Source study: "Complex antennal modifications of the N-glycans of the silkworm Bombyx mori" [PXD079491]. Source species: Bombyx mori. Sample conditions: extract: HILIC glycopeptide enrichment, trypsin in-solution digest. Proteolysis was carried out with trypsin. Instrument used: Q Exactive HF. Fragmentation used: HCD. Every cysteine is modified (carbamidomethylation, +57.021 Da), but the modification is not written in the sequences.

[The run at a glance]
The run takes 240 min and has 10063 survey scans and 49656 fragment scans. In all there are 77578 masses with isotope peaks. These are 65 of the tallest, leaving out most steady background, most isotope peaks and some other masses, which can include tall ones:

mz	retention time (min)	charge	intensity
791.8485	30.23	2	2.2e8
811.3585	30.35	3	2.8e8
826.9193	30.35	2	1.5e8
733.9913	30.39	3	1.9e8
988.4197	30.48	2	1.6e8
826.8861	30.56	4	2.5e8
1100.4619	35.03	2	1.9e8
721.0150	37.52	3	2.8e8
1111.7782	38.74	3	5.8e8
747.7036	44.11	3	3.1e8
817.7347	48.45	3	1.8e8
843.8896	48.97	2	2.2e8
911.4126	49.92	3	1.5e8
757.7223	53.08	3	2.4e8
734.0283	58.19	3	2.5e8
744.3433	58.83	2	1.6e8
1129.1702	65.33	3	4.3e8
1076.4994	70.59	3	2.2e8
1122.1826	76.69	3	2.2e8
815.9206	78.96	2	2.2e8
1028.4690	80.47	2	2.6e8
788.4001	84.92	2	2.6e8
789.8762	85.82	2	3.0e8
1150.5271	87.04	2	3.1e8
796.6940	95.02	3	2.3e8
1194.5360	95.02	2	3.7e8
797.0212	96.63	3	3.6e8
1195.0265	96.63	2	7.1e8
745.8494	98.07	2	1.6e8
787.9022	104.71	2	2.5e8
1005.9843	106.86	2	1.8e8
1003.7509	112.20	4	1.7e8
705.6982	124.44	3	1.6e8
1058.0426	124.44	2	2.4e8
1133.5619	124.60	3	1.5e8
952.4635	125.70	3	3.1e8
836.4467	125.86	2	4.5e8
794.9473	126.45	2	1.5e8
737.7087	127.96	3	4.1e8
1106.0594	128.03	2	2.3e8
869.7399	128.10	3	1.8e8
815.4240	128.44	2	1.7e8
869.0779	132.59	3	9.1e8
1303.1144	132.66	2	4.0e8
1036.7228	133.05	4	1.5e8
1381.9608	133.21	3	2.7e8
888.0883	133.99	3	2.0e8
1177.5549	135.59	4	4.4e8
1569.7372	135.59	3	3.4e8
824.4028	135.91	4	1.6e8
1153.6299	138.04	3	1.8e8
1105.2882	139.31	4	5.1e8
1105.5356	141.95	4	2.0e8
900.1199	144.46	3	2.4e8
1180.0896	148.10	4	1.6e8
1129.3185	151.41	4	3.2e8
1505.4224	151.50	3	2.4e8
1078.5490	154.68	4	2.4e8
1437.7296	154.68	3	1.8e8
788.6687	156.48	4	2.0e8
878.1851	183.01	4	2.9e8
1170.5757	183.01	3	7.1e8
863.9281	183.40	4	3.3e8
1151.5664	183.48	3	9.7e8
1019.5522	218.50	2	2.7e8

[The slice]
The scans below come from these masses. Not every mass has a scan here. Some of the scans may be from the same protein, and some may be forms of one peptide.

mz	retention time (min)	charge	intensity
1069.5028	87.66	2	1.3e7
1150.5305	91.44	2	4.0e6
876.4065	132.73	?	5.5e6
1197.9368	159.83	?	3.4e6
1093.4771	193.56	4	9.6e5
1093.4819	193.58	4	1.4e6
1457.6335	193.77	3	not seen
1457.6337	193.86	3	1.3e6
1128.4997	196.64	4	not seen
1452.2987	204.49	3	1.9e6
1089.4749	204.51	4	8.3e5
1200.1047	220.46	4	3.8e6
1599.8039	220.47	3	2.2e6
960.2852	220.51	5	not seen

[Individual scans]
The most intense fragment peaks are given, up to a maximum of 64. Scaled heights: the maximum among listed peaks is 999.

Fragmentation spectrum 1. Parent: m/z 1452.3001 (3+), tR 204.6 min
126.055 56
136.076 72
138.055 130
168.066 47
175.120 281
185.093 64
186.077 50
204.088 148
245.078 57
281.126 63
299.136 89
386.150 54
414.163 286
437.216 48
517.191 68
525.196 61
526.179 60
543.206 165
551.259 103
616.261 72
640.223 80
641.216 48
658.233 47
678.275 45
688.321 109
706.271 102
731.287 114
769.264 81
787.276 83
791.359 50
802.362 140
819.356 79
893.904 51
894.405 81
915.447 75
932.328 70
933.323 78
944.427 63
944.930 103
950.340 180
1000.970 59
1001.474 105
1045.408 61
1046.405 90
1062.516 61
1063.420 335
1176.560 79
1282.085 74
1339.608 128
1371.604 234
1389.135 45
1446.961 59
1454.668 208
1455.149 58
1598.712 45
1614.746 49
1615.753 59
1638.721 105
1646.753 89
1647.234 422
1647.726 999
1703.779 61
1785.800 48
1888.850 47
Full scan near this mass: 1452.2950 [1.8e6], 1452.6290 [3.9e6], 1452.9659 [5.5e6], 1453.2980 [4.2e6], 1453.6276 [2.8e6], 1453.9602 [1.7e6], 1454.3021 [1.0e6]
Best match: EDPSNDEYLPGCAMVDSCSNILTGDQFYNFLNHNFDR, 99%
From: Chitin deacetylase 1 (CDA1, H9J9M0)
Matched peaks:
ion	m/z
y1	175.120
y3	437.216
y4	551.259
y5	688.321
y6	802.362
y7	915.447
y8	1062.516
y9	1176.560
y12	1614.746
y14^2	893.904
y15^2	944.427
y16^2	1000.970
b2	245.078
b5	543.206
b6	658.233
b7	787.276
b8	950.340
b9	1063.420
b5-18	525.196
b5-17	526.179
b6-18	640.223
b7-18	769.264
b8-18	932.328
b8-17	933.323
b9-18	1045.408
b9-17	1046.405
internal PSN-18	281.126
internal PSN	299.136
internal PGCA	386.150
internal DPSN	414.163
internal PGCAM	517.191
internal PGCAMV	616.261
internal PSNDEY	706.271
Imm-Y	136.076
y14^2+i	894.405
y15^2+i	944.930
y16^2+i	1001.474
y12+i	1615.753

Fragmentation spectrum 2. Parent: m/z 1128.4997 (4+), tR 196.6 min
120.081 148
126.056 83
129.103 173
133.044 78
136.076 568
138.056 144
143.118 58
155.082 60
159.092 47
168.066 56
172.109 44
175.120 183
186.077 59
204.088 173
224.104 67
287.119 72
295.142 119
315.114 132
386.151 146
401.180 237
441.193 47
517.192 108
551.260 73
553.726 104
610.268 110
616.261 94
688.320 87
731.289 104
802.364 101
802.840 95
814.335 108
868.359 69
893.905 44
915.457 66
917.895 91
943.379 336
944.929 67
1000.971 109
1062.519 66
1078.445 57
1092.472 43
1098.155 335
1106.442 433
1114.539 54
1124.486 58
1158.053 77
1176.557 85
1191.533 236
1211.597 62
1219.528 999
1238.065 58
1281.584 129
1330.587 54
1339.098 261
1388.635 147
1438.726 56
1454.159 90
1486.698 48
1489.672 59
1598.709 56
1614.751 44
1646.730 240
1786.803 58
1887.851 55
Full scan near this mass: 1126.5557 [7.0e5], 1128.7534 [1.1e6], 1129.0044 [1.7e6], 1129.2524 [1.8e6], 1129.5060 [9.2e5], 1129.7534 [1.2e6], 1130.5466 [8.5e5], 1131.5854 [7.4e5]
Against scan 1, the neutral mass is about 156.09 Da heavier. The peaks in common include scan 1's y5, y6, y7, y8, y9, y12, y14^2 and y16^2. Shifted by that mass: that scan's b2 to 401.180 (b3 here), b6 to 814.335 (b7 here), b7 to 943.379 (b8 here), b8 to 1106.442 (b9 here), b9 to 1219.528 (b10 here).
Best match: REDPSNDEYLPGCAMVDSCSNILTGDQFYNFLNHNFDR, 99%
From: Chitin deacetylase 1 (CDA1, H9J9M0)
Matched peaks:
ion	m/z
y1	175.120
y4	551.260
y5	688.320
y6	802.364
y7	915.457
y8	1062.519
y9	1176.557
y11	1486.698
y12	1614.751
y14	1786.803
y14^2	893.905
y15	1887.851
y16^2	1000.971
y18^2	1114.539
y19^2	1158.053
y20^2	1238.065
y21^2	1281.584
y22^2	1339.098
y23^2	1388.635
y24^2	1454.159
y25^2	1489.672
y28^2	1646.730
y28^3	1098.155
b3	401.180
b7	814.335
b8	943.379
b9	1106.442
b9^2	553.726
b10	1219.528
b10^2	610.268
b14^2	802.840
b15^2	868.359
b16^2	917.895
y22-17^2	1330.587
a9	1078.445
a10	1191.533
internal PG	155.082
internal PGC	315.114
internal PGCA	386.151
internal PGCAM	517.192
internal PGCAMV	616.261
Imm-F	120.081
Imm-C(cam)	133.044
Imm-Y	136.076

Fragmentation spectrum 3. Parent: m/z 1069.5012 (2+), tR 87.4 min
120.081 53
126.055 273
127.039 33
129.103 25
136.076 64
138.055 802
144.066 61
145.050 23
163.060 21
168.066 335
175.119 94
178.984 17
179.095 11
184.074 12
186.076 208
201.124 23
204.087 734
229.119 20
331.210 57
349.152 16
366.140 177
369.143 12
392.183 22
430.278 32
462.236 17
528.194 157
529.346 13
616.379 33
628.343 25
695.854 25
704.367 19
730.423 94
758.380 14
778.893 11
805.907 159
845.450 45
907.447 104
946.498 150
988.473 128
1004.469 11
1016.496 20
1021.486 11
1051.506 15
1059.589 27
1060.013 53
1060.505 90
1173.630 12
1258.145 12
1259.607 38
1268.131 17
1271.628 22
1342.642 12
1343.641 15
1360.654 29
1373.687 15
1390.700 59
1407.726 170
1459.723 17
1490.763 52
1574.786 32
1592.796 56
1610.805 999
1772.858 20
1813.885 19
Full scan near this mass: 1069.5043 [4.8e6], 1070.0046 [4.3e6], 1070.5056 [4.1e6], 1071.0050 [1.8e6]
Best match: FSN(HexNAc2Hex2)ITDNSVVGVR, 90%
From: Chitin deacetylase 1 (CDA1, H9J9M0)
Matched peaks:
ion	m/z
y1	175.119
y3	331.210
y4	430.278
y5	529.346
y6	616.379
y7	730.423
y8	845.450
y9	946.498
y10	1059.589
y11	1173.630
b3	349.152
b4	462.236
b10-17	1060.505
oxonium HexNAc fragment	138.055
oxonium HexNAc fragment	144.066
oxonium HexNAc-2H2O	168.066
oxonium HexNAc-H2O	186.076
oxonium HexNAc	204.087
oxonium HexHexNAc	366.140
oxonium Hex2HexNAc	528.194
Y0^2	704.367
Y1^2	805.907
Y2^2	907.447
Y3^2	988.473
Y0	1407.726
Y1	1610.805
Y2	1813.885
Imm-F	120.081

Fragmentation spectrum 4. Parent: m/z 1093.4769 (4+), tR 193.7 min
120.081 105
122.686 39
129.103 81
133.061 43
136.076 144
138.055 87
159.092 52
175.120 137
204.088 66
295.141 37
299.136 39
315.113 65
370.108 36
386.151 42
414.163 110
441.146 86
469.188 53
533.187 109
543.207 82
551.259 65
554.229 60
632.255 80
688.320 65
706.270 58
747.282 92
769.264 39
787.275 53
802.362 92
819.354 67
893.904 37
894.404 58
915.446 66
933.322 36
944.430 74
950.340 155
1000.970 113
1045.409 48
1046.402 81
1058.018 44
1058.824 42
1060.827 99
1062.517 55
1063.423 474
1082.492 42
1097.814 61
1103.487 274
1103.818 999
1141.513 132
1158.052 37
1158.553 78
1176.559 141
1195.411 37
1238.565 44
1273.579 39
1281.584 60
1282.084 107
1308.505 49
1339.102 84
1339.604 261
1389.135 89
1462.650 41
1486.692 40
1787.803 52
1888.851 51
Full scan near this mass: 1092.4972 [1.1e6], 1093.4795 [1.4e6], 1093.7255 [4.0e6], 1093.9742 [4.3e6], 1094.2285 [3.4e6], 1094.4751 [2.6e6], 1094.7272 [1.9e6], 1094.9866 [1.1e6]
Compared with scan 1, the neutral mass is about 16.00 Da heavier. Recurring here: that scan's y5, y6, y7, y8, y9, y14^2, y15^2 and y16^2.
Best match: EDPSNDEYLPGCAM(ox)VDSCSNILTGDQFYNFLNHNFDR, 95%
From: Chitin deacetylase 1 (CDA1, H9J9M0)
Matched peaks:
ion	m/z
y1	175.120
y4	551.259
y5	688.320
y6	802.362
y7	915.446
y8	1062.517
y9	1176.559
y11	1486.692
y14^2	893.904
y15^2	944.430
y16^2	1000.970
y19^2	1158.052
y21^2	1281.584
y22^2	1339.102
y28^3	1103.487
b5	543.207
b7	787.275
b8	950.340
b9	1063.423
y9-18	1158.553
b7-18	769.264
b8-17	933.322
b9-18	1045.409
b9-17	1046.402
internal PSN	299.136
internal PGC	315.113
internal PGCA	386.151
internal DPSN	414.163
internal PGCAM(ox)	533.187
internal DQFY	554.229
internal PGCAM(ox)V	632.255
internal PSNDEY	706.270
Imm-F	120.081
Imm-Y	136.076
y14^2+i	894.404
y28^3+i	1103.818
y21^2+i	1282.084
y22^2+i	1339.604

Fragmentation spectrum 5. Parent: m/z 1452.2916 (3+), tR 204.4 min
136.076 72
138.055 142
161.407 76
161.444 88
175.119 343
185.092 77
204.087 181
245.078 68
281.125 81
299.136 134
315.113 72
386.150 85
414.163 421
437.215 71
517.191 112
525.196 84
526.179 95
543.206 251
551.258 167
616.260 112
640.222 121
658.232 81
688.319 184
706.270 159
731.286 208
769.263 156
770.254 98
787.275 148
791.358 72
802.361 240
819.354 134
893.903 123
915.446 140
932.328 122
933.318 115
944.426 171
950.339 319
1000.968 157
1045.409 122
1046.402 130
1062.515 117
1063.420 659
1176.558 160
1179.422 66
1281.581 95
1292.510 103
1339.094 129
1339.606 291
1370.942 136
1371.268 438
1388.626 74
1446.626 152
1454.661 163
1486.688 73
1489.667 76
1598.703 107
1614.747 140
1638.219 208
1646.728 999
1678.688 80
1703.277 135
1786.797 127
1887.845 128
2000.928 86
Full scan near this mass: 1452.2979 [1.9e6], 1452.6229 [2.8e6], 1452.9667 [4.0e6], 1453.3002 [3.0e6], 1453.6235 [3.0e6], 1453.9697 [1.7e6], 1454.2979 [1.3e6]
The same precursor as scan 1 and at about the same time. The peaks in common include scan 1's y6, y7, y8, y9, y12, y14^2, y15^2 and y16^2.
Best match: EDPSNDEYLPGCAMVDSCSNILTGDQFYNFLNHNFDR, 99%
From: Chitin deacetylase 1 (CDA1, H9J9M0)
Matched peaks:
ion	m/z
y1	175.119
y3	437.215
y4	551.258
y5	688.319
y6	802.361
y7	915.446
y8	1062.515
y9	1176.558
y11	1486.688
y12	1614.747
y14	1786.797
y14^2	893.903
y15	1887.845
y15^2	944.426
y16	2000.928
y16^2	1000.968
y21^2	1281.581
y22^2	1339.094
y23^2	1388.626
y25^2	1489.667
y28^2	1646.728
b2	245.078
b5	543.206
b6	658.232
b7	787.275
b8	950.339
b9	1063.420
b15	1678.688
y28-17^2	1638.219
b5-18	525.196
b5-17	526.179
b6-18	640.222
b7-18	769.263
b7-17	770.254
b8-18	932.328
b8-17	933.318
b9-18	1045.409
b9-17	1046.402
internal PS	185.092
internal PSN-18	281.125
internal PSN	299.136
internal PGC	315.113
internal PGCA	386.150
internal DPSN	414.163
internal PGCAM	517.191
internal PGCAMV	616.260
internal PSNDEY	706.270
Imm-Y	136.076
y22^2+i	1339.606

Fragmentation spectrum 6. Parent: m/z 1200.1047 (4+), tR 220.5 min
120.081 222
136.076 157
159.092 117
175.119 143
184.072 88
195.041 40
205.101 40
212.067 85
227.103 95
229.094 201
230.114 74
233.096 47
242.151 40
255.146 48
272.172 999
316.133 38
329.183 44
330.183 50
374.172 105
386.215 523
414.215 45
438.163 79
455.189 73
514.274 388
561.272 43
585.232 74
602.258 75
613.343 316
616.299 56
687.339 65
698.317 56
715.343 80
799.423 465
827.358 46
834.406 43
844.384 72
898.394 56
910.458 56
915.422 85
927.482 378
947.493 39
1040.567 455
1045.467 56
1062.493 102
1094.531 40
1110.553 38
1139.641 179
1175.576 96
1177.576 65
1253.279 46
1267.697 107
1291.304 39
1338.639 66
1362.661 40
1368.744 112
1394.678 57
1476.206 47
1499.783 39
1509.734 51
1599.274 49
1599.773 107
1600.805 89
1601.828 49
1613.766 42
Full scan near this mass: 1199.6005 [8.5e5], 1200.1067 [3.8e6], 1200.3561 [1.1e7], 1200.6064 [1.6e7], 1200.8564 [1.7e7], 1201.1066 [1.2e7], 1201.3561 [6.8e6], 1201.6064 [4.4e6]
Best match: NNPEFLEAFLYWIDEILQSHNDVYFVTMTQVIQWVQNPR, 99%
From: Chitin deacetylase 1 (CDA1, H9J9M0)
Matched peaks:
ion	m/z
y1	175.119
y2	272.172
y3	386.215
y4	514.274
y5	613.343
y6	799.423
y7	927.482
y8	1040.567
y9	1139.641
y10	1267.697
y11	1368.744
y12	1499.783
b2	229.094
b4	455.189
b5	602.258
b6	715.343
b7	844.384
b8	915.422
b9	1062.493
b10	1175.576
b11	1338.639
b23^2	1394.678
b24^2	1476.206
b26^2	1599.274
y2-17	255.146
y7-17	910.458
b2-17	212.067
b4-17	438.163
b5-17	585.232
b6-17	698.317
b7-17	827.358
b8-17	898.394
b9-17	1045.467
internal TM-28	205.101
internal PE	227.103
internal TQ	230.114
internal TM	233.096
internal LQ	242.151
internal LQS	329.183
internal PEF	374.172
internal QWV	414.215
internal PEFLE	616.299
internal PEFLEA	687.339
Imm-F	120.081
Imm-Y	136.076
Imm-W	159.092
b26^2+i	1599.773

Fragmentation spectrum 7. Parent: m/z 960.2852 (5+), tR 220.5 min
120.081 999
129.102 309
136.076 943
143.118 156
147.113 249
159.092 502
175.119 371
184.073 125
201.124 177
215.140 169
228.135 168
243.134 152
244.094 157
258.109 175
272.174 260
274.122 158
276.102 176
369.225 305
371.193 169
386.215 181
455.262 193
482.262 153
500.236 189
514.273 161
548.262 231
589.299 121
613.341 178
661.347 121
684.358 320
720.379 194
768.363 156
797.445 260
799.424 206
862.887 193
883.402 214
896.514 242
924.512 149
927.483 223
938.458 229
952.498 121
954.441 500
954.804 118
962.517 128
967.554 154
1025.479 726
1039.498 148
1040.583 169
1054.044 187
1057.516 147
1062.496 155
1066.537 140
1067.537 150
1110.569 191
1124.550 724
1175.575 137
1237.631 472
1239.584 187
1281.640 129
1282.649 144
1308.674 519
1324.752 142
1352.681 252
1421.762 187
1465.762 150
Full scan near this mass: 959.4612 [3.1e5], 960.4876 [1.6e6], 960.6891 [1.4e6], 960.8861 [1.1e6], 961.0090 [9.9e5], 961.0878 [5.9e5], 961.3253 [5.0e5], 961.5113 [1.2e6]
The same neutral mass as scan 6, in a different charge state and at about the same time. Shared peaks include scan 6's y1, y2, y3, y4, y5, y6, y7 and y8.
Best match: NNPEFLEAFLYWIDEILQSHNDVYFVTMTQVIQWVQNPR, 90%
From: Chitin deacetylase 1 (CDA1, H9J9M0)
Matched peaks:
ion	m/z
y1	175.119
y2	272.174
y3	386.215
y4	514.273
y5	613.341
y6	799.424
y7	927.483
y8	1040.583
y21^2	1281.640
b9	1062.496
b10	1175.575
Imm-F	120.081
Imm-Y	136.076
Imm-W	159.092

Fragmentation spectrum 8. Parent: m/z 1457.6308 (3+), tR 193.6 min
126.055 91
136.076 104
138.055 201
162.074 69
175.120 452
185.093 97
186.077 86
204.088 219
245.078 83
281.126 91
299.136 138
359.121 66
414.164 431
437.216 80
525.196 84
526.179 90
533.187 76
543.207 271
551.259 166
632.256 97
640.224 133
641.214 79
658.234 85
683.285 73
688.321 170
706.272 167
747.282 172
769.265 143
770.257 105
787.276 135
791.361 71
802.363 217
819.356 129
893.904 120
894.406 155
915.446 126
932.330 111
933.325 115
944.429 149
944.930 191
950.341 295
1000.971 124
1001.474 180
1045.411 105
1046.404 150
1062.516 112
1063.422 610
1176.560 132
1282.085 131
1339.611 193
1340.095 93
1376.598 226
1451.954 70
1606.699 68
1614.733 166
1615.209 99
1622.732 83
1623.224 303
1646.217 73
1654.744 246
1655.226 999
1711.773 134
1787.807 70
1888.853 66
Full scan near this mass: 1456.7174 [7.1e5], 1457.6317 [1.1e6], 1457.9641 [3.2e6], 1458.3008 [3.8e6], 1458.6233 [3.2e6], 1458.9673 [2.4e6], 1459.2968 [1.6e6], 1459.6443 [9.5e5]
Same neutral mass as scan 4, at another charge and at about the same time. Recurring here: that scan's y5, y6, y7, y8, y9, y14^2, y15^2 and y16^2.
Best match: EDPSNDEYLPGCAM(ox)VDSCSNILTGDQFYNFLNHNFDR, 95%
From: Chitin deacetylase 1 (CDA1, H9J9M0)
Matched peaks:
ion	m/z
y1	175.120
y3	437.216
y4	551.259
y5	688.321
y6	802.363
y7	915.446
y8	1062.516
y9	1176.560
y10	1339.611
y14^2	893.904
y15^2	944.429
y16^2	1000.971
b2	245.078
b5	543.207
b6	658.234
b7	787.276
b8	950.341
b9	1063.422
y13-18	1711.773
y28-17^2	1646.217
b5-18	525.196
b5-17	526.179
b6-18	640.224
b6-17	641.214
b7-18	769.265
b7-17	770.257
b8-18	932.330
b9-18	1045.411
b9-17	1046.404
precursor-17^3	1451.954
internal PS	185.093
internal PSN-18	281.126
internal PSN	299.136
internal NDE	359.121
internal DPSN	414.164
internal PGCAM(ox)	533.187
internal PGCAM(ox)V	632.256
internal PSNDEY	706.272
Imm-Y	136.076
y14^2+i	894.406
b8-18+i	933.325
y15^2+i	944.930
y16^2+i	1001.474

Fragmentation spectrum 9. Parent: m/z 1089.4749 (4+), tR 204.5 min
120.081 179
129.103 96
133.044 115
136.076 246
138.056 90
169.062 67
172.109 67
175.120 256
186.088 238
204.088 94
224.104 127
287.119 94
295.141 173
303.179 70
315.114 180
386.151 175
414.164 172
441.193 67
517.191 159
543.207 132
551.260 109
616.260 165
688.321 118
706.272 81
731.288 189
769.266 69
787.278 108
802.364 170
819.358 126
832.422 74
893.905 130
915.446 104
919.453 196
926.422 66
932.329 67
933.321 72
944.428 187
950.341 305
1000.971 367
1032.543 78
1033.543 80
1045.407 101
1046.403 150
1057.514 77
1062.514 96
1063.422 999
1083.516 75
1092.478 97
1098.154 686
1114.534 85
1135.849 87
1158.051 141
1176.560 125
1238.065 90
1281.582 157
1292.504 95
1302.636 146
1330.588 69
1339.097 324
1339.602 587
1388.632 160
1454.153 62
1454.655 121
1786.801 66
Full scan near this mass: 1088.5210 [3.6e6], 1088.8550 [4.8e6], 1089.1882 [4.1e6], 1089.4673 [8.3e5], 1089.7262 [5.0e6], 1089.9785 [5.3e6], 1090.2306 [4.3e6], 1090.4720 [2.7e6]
Same neutral mass as scan 1, in a different charge state and at about the same time. The peaks in common include that scan's y5, y6, y7, y8, y9, y14^2, y15^2 and y16^2.
Best match: EDPSNDEYLPGCAMVDSCSNILTGDQFYNFLNHNFDR, 99%
From: Chitin deacetylase 1 (CDA1, H9J9M0)
Matched peaks:
ion	m/z
y1	175.120
y4	551.260
y5	688.321
y6	802.364
y7	915.446
y8	1062.514
y9	1176.560
y14	1786.801
y14^2	893.905
y15^2	944.428
y16^2	1000.971
y17^2	1057.514
y18^2	1114.534
y19^2	1158.051
y20^2	1238.065
y21^2	1281.582
y22^2	1339.097
y23^2	1388.632
y24^2	1454.153
y28^3	1098.154
y29^3	1135.849
b5	543.207
b7	787.278
b8	950.341
b9	1063.422
y22-17^2	1330.588
b7-18	769.266
b8-18	932.329
b8-17	933.321
b9-18	1045.407
b9-17	1046.403
internal PGC	315.114
internal PGCA	386.151
internal DPSN	414.164
internal PGCAM	517.191
internal PGCAMV	616.260
internal PSNDEY	706.272
Imm-F	120.081
Imm-C(cam)	133.044
Imm-Y	136.076
y22^2+i	1339.602
y24^2+i	1454.655
Probable second peptide in the scan: ANVDDFPLCVHLVSDEYEQLSSEALEAGR, 3+, precursor 1088.52. Ions: b2 186.088, y3 303.179, y8 832.422, y9 919.453, y10 1032.543

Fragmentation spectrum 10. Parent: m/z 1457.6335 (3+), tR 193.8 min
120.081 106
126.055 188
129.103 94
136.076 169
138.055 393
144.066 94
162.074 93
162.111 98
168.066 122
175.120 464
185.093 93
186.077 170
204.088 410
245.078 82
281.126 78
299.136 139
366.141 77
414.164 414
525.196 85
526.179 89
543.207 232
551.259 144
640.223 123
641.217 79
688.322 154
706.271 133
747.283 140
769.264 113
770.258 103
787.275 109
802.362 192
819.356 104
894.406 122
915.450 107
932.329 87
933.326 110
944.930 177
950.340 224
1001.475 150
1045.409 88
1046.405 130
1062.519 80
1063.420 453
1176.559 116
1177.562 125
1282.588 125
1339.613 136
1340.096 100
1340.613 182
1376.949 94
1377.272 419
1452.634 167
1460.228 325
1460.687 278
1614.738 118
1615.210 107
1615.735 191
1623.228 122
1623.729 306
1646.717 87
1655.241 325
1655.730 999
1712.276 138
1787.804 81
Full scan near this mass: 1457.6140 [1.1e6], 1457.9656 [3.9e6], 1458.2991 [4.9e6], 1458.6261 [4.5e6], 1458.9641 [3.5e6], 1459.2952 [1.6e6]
The same neutral mass as scan 4, at another charge and at about the same time. Shared peaks include that scan's b9, y1, y4, y5, y6, y7, y8 and y9.
Best match: EDPSNDEYLPGCAM(ox)VDSCSNILTGDQFYNFLNHNFDR, 85%
From: Chitin deacetylase 1 (CDA1, H9J9M0)
Matched peaks:
ion	m/z
y1	175.120
y4	551.259
y5	688.322
y6	802.362
y7	915.450
y8	1062.519
y9	1176.559
y10	1339.613
y12	1614.738
b2	245.078
b5	543.207
b7	787.275
b8	950.340
b9	1063.420
b5-18	525.196
b5-17	526.179
b6-18	640.223
b6-17	641.217
b7-18	769.264
b7-17	770.258
b8-18	932.329
b8-17	933.326
b9-18	1045.409
b9-17	1046.405
internal PSN-18	281.126
internal PSN	299.136
internal DPSN	414.164
internal PSNDEY	706.271
Imm-F	120.081
Imm-Y	136.076
y9+i	1177.562
y10+i	1340.613
y12+i	1615.735

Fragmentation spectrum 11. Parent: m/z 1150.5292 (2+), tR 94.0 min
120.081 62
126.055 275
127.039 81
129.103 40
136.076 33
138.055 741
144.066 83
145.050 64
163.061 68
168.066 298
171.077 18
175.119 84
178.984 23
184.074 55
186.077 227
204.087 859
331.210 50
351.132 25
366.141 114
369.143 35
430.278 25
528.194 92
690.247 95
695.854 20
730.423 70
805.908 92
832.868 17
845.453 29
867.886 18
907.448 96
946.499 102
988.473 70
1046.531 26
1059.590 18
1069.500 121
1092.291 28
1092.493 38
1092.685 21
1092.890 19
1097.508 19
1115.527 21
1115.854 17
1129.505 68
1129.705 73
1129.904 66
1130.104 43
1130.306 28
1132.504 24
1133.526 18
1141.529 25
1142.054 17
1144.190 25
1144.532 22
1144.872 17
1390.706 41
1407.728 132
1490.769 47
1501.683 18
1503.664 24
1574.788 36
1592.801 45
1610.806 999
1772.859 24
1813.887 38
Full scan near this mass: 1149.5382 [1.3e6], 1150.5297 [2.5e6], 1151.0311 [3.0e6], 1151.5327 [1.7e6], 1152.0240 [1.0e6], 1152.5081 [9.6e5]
Best match: FSN(HexNAc2Hex3)ITDNSVVGVR, 90%
From: Chitin deacetylase 1 (CDA1, H9J9M0)
Matched peaks:
ion	m/z
y1	175.119
y3	331.210
y4	430.278
y7	730.423
y8	845.453
y9	946.499
y10	1059.590
oxonium HexNAc fragment	138.055
oxonium HexNAc fragment	144.066
oxonium HexNAc-2H2O	168.066
oxonium HexNAc-H2O	186.077
oxonium HexNAc	204.087
oxonium HexHexNAc	366.141
oxonium Hex2HexNAc	528.194
Y1^2	805.908
Y2^2	907.448
Y3^2	988.473
Y4^2	1069.500
Y0	1407.728
Y1	1610.806
Y2	1813.887
Imm-F	120.081

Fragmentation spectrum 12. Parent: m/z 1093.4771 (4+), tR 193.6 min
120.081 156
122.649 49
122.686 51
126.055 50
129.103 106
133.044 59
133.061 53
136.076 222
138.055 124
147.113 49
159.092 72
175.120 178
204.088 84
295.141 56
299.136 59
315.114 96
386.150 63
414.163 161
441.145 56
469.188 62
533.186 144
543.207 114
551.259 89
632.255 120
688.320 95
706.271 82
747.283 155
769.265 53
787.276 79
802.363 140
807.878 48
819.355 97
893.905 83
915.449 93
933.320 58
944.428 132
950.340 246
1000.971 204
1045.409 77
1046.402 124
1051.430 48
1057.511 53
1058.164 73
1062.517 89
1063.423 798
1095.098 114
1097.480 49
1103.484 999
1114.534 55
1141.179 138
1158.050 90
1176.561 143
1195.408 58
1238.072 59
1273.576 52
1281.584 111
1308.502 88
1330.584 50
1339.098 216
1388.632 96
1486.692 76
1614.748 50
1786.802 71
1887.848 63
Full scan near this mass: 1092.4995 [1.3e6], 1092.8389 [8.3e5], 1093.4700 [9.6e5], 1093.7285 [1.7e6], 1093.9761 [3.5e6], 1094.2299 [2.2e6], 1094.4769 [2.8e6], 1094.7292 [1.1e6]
The same neutral mass as scan 10, in a different charge state and at about the same time. The peaks in common include scan 10's y1, y4, y5, y6, y7, y8, y9 and y12.
Best match: EDPSNDEYLPGCAM(ox)VDSCSNILTGDQFYNFLNHNFDR, 95%
From: Chitin deacetylase 1 (CDA1, H9J9M0)
Matched peaks:
ion	m/z
y1	175.120
y4	551.259
y5	688.320
y6	802.363
y7	915.449
y8	1062.517
y9	1176.561
y11	1486.692
y12	1614.748
y12^2	807.878
y14	1786.802
y14^2	893.905
y15	1887.848
y15^2	944.428
y16^2	1000.971
y17^2	1057.511
y18^2	1114.534
y19^2	1158.050
y20^2	1238.072
y21^2	1281.584
y22^2	1339.098
y23^2	1388.632
y28^3	1103.484
y29^3	1141.179
b5	543.207
b7	787.276
b8	950.340
b9	1063.423
y22-17^2	1330.584
b7-18	769.265
b8-17	933.320
b9-18	1045.409
b9-17	1046.402
internal PSN	299.136
internal PGC	315.114
internal PGCA	386.150
internal DPSN	414.163
internal PGCAM(ox)	533.186
internal PGCAM(ox)V	632.255
internal PSNDEY	706.271
Imm-F	120.081
Imm-C(cam)	133.044
Imm-Y	136.076

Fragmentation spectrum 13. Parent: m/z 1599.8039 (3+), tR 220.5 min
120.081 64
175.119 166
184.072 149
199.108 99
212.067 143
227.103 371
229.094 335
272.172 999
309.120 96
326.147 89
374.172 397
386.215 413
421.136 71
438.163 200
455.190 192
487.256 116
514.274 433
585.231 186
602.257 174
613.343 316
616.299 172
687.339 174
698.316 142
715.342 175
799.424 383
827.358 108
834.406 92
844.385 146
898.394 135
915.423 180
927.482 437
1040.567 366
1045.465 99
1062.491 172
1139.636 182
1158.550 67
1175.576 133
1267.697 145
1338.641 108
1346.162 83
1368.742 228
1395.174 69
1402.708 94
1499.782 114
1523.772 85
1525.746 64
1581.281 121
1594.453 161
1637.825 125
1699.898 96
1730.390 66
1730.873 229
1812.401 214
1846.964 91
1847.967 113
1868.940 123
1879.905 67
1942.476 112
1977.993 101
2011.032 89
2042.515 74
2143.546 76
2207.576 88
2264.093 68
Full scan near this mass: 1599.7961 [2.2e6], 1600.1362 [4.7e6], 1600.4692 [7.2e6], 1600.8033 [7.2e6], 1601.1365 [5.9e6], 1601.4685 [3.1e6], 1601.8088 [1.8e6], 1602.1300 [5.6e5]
Same neutral mass as scan 6, in a different charge state and at about the same time. Shared peaks include scan 6's y5, y6, y7, y8, y9, y10, y11 and y12.
Best match: NNPEFLEAFLYWIDEILQSHNDVYFVTMTQVIQWVQNPR, 99%
From: Chitin deacetylase 1 (CDA1, H9J9M0)
Matched peaks:
ion	m/z
y1	175.119
y2	272.172
y3	386.215
y4	514.274
y5	613.343
y6	799.424
y7	927.482
y8	1040.567
y9	1139.636
y10	1267.697
y11	1368.742
y12	1499.782
y14	1699.898
y15	1846.964
b2	229.094
b3	326.147
b4	455.190
b5	602.257
b6	715.342
b7	844.385
b8	915.423
b9	1062.491
b10	1175.576
b11	1338.641
b2-17	212.067
b3-17	309.120
b4-17	438.163
b5-17	585.231
b6-17	698.316
b7-17	827.358
b8-17	898.394
b9-17	1045.465
b10-17	1158.550
internal PE-28	199.108
internal PE	227.103
internal PEF	374.172
internal PEFL	487.256
internal PEFLE	616.299
internal PEFLEA	687.339
Imm-F	120.081
y15+i	1847.967

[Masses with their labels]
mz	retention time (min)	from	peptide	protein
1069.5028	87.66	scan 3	FSN(HexNAc2Hex2)ITDNSVVGVR	CDA1
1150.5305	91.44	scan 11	FSN(HexNAc2Hex3)ITDNSVVGVR	CDA1
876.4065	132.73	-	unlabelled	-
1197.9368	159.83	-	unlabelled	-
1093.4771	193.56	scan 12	EDPSNDEYLPGCAM(ox)VDSCSNILTGDQFYNFLNHNFDR	CDA1
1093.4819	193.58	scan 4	EDPSNDEYLPGCAM(ox)VDSCSNILTGDQFYNFLNHNFDR	CDA1
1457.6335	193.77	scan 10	EDPSNDEYLPGCAM(ox)VDSCSNILTGDQFYNFLNHNFDR	CDA1
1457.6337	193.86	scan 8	EDPSNDEYLPGCAM(ox)VDSCSNILTGDQFYNFLNHNFDR	CDA1
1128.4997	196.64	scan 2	REDPSNDEYLPGCAMVDSCSNILTGDQFYNFLNHNFDR	CDA1
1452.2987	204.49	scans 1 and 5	EDPSNDEYLPGCAMVDSCSNILTGDQFYNFLNHNFDR	CDA1
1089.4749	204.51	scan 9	EDPSNDEYLPGCAMVDSCSNILTGDQFYNFLNHNFDR	CDA1
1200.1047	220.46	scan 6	NNPEFLEAFLYWIDEILQSHNDVYFVTMTQVIQWVQNPR	CDA1
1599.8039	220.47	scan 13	NNPEFLEAFLYWIDEILQSHNDVYFVTMTQVIQWVQNPR	CDA1
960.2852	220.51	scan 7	NNPEFLEAFLYWIDEILQSHNDVYFVTMTQVIQWVQNPR	CDA1

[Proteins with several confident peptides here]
- Scans 1, 2, 3, 4, 5, 6, 7, 8, 9, 10, 11, 12 and 13: 4 peptides of Chitin deacetylase 1 (CDA1, H9J9M0). These scans cover residues 294-306, 379-416 and 436-474 of its 539 residues.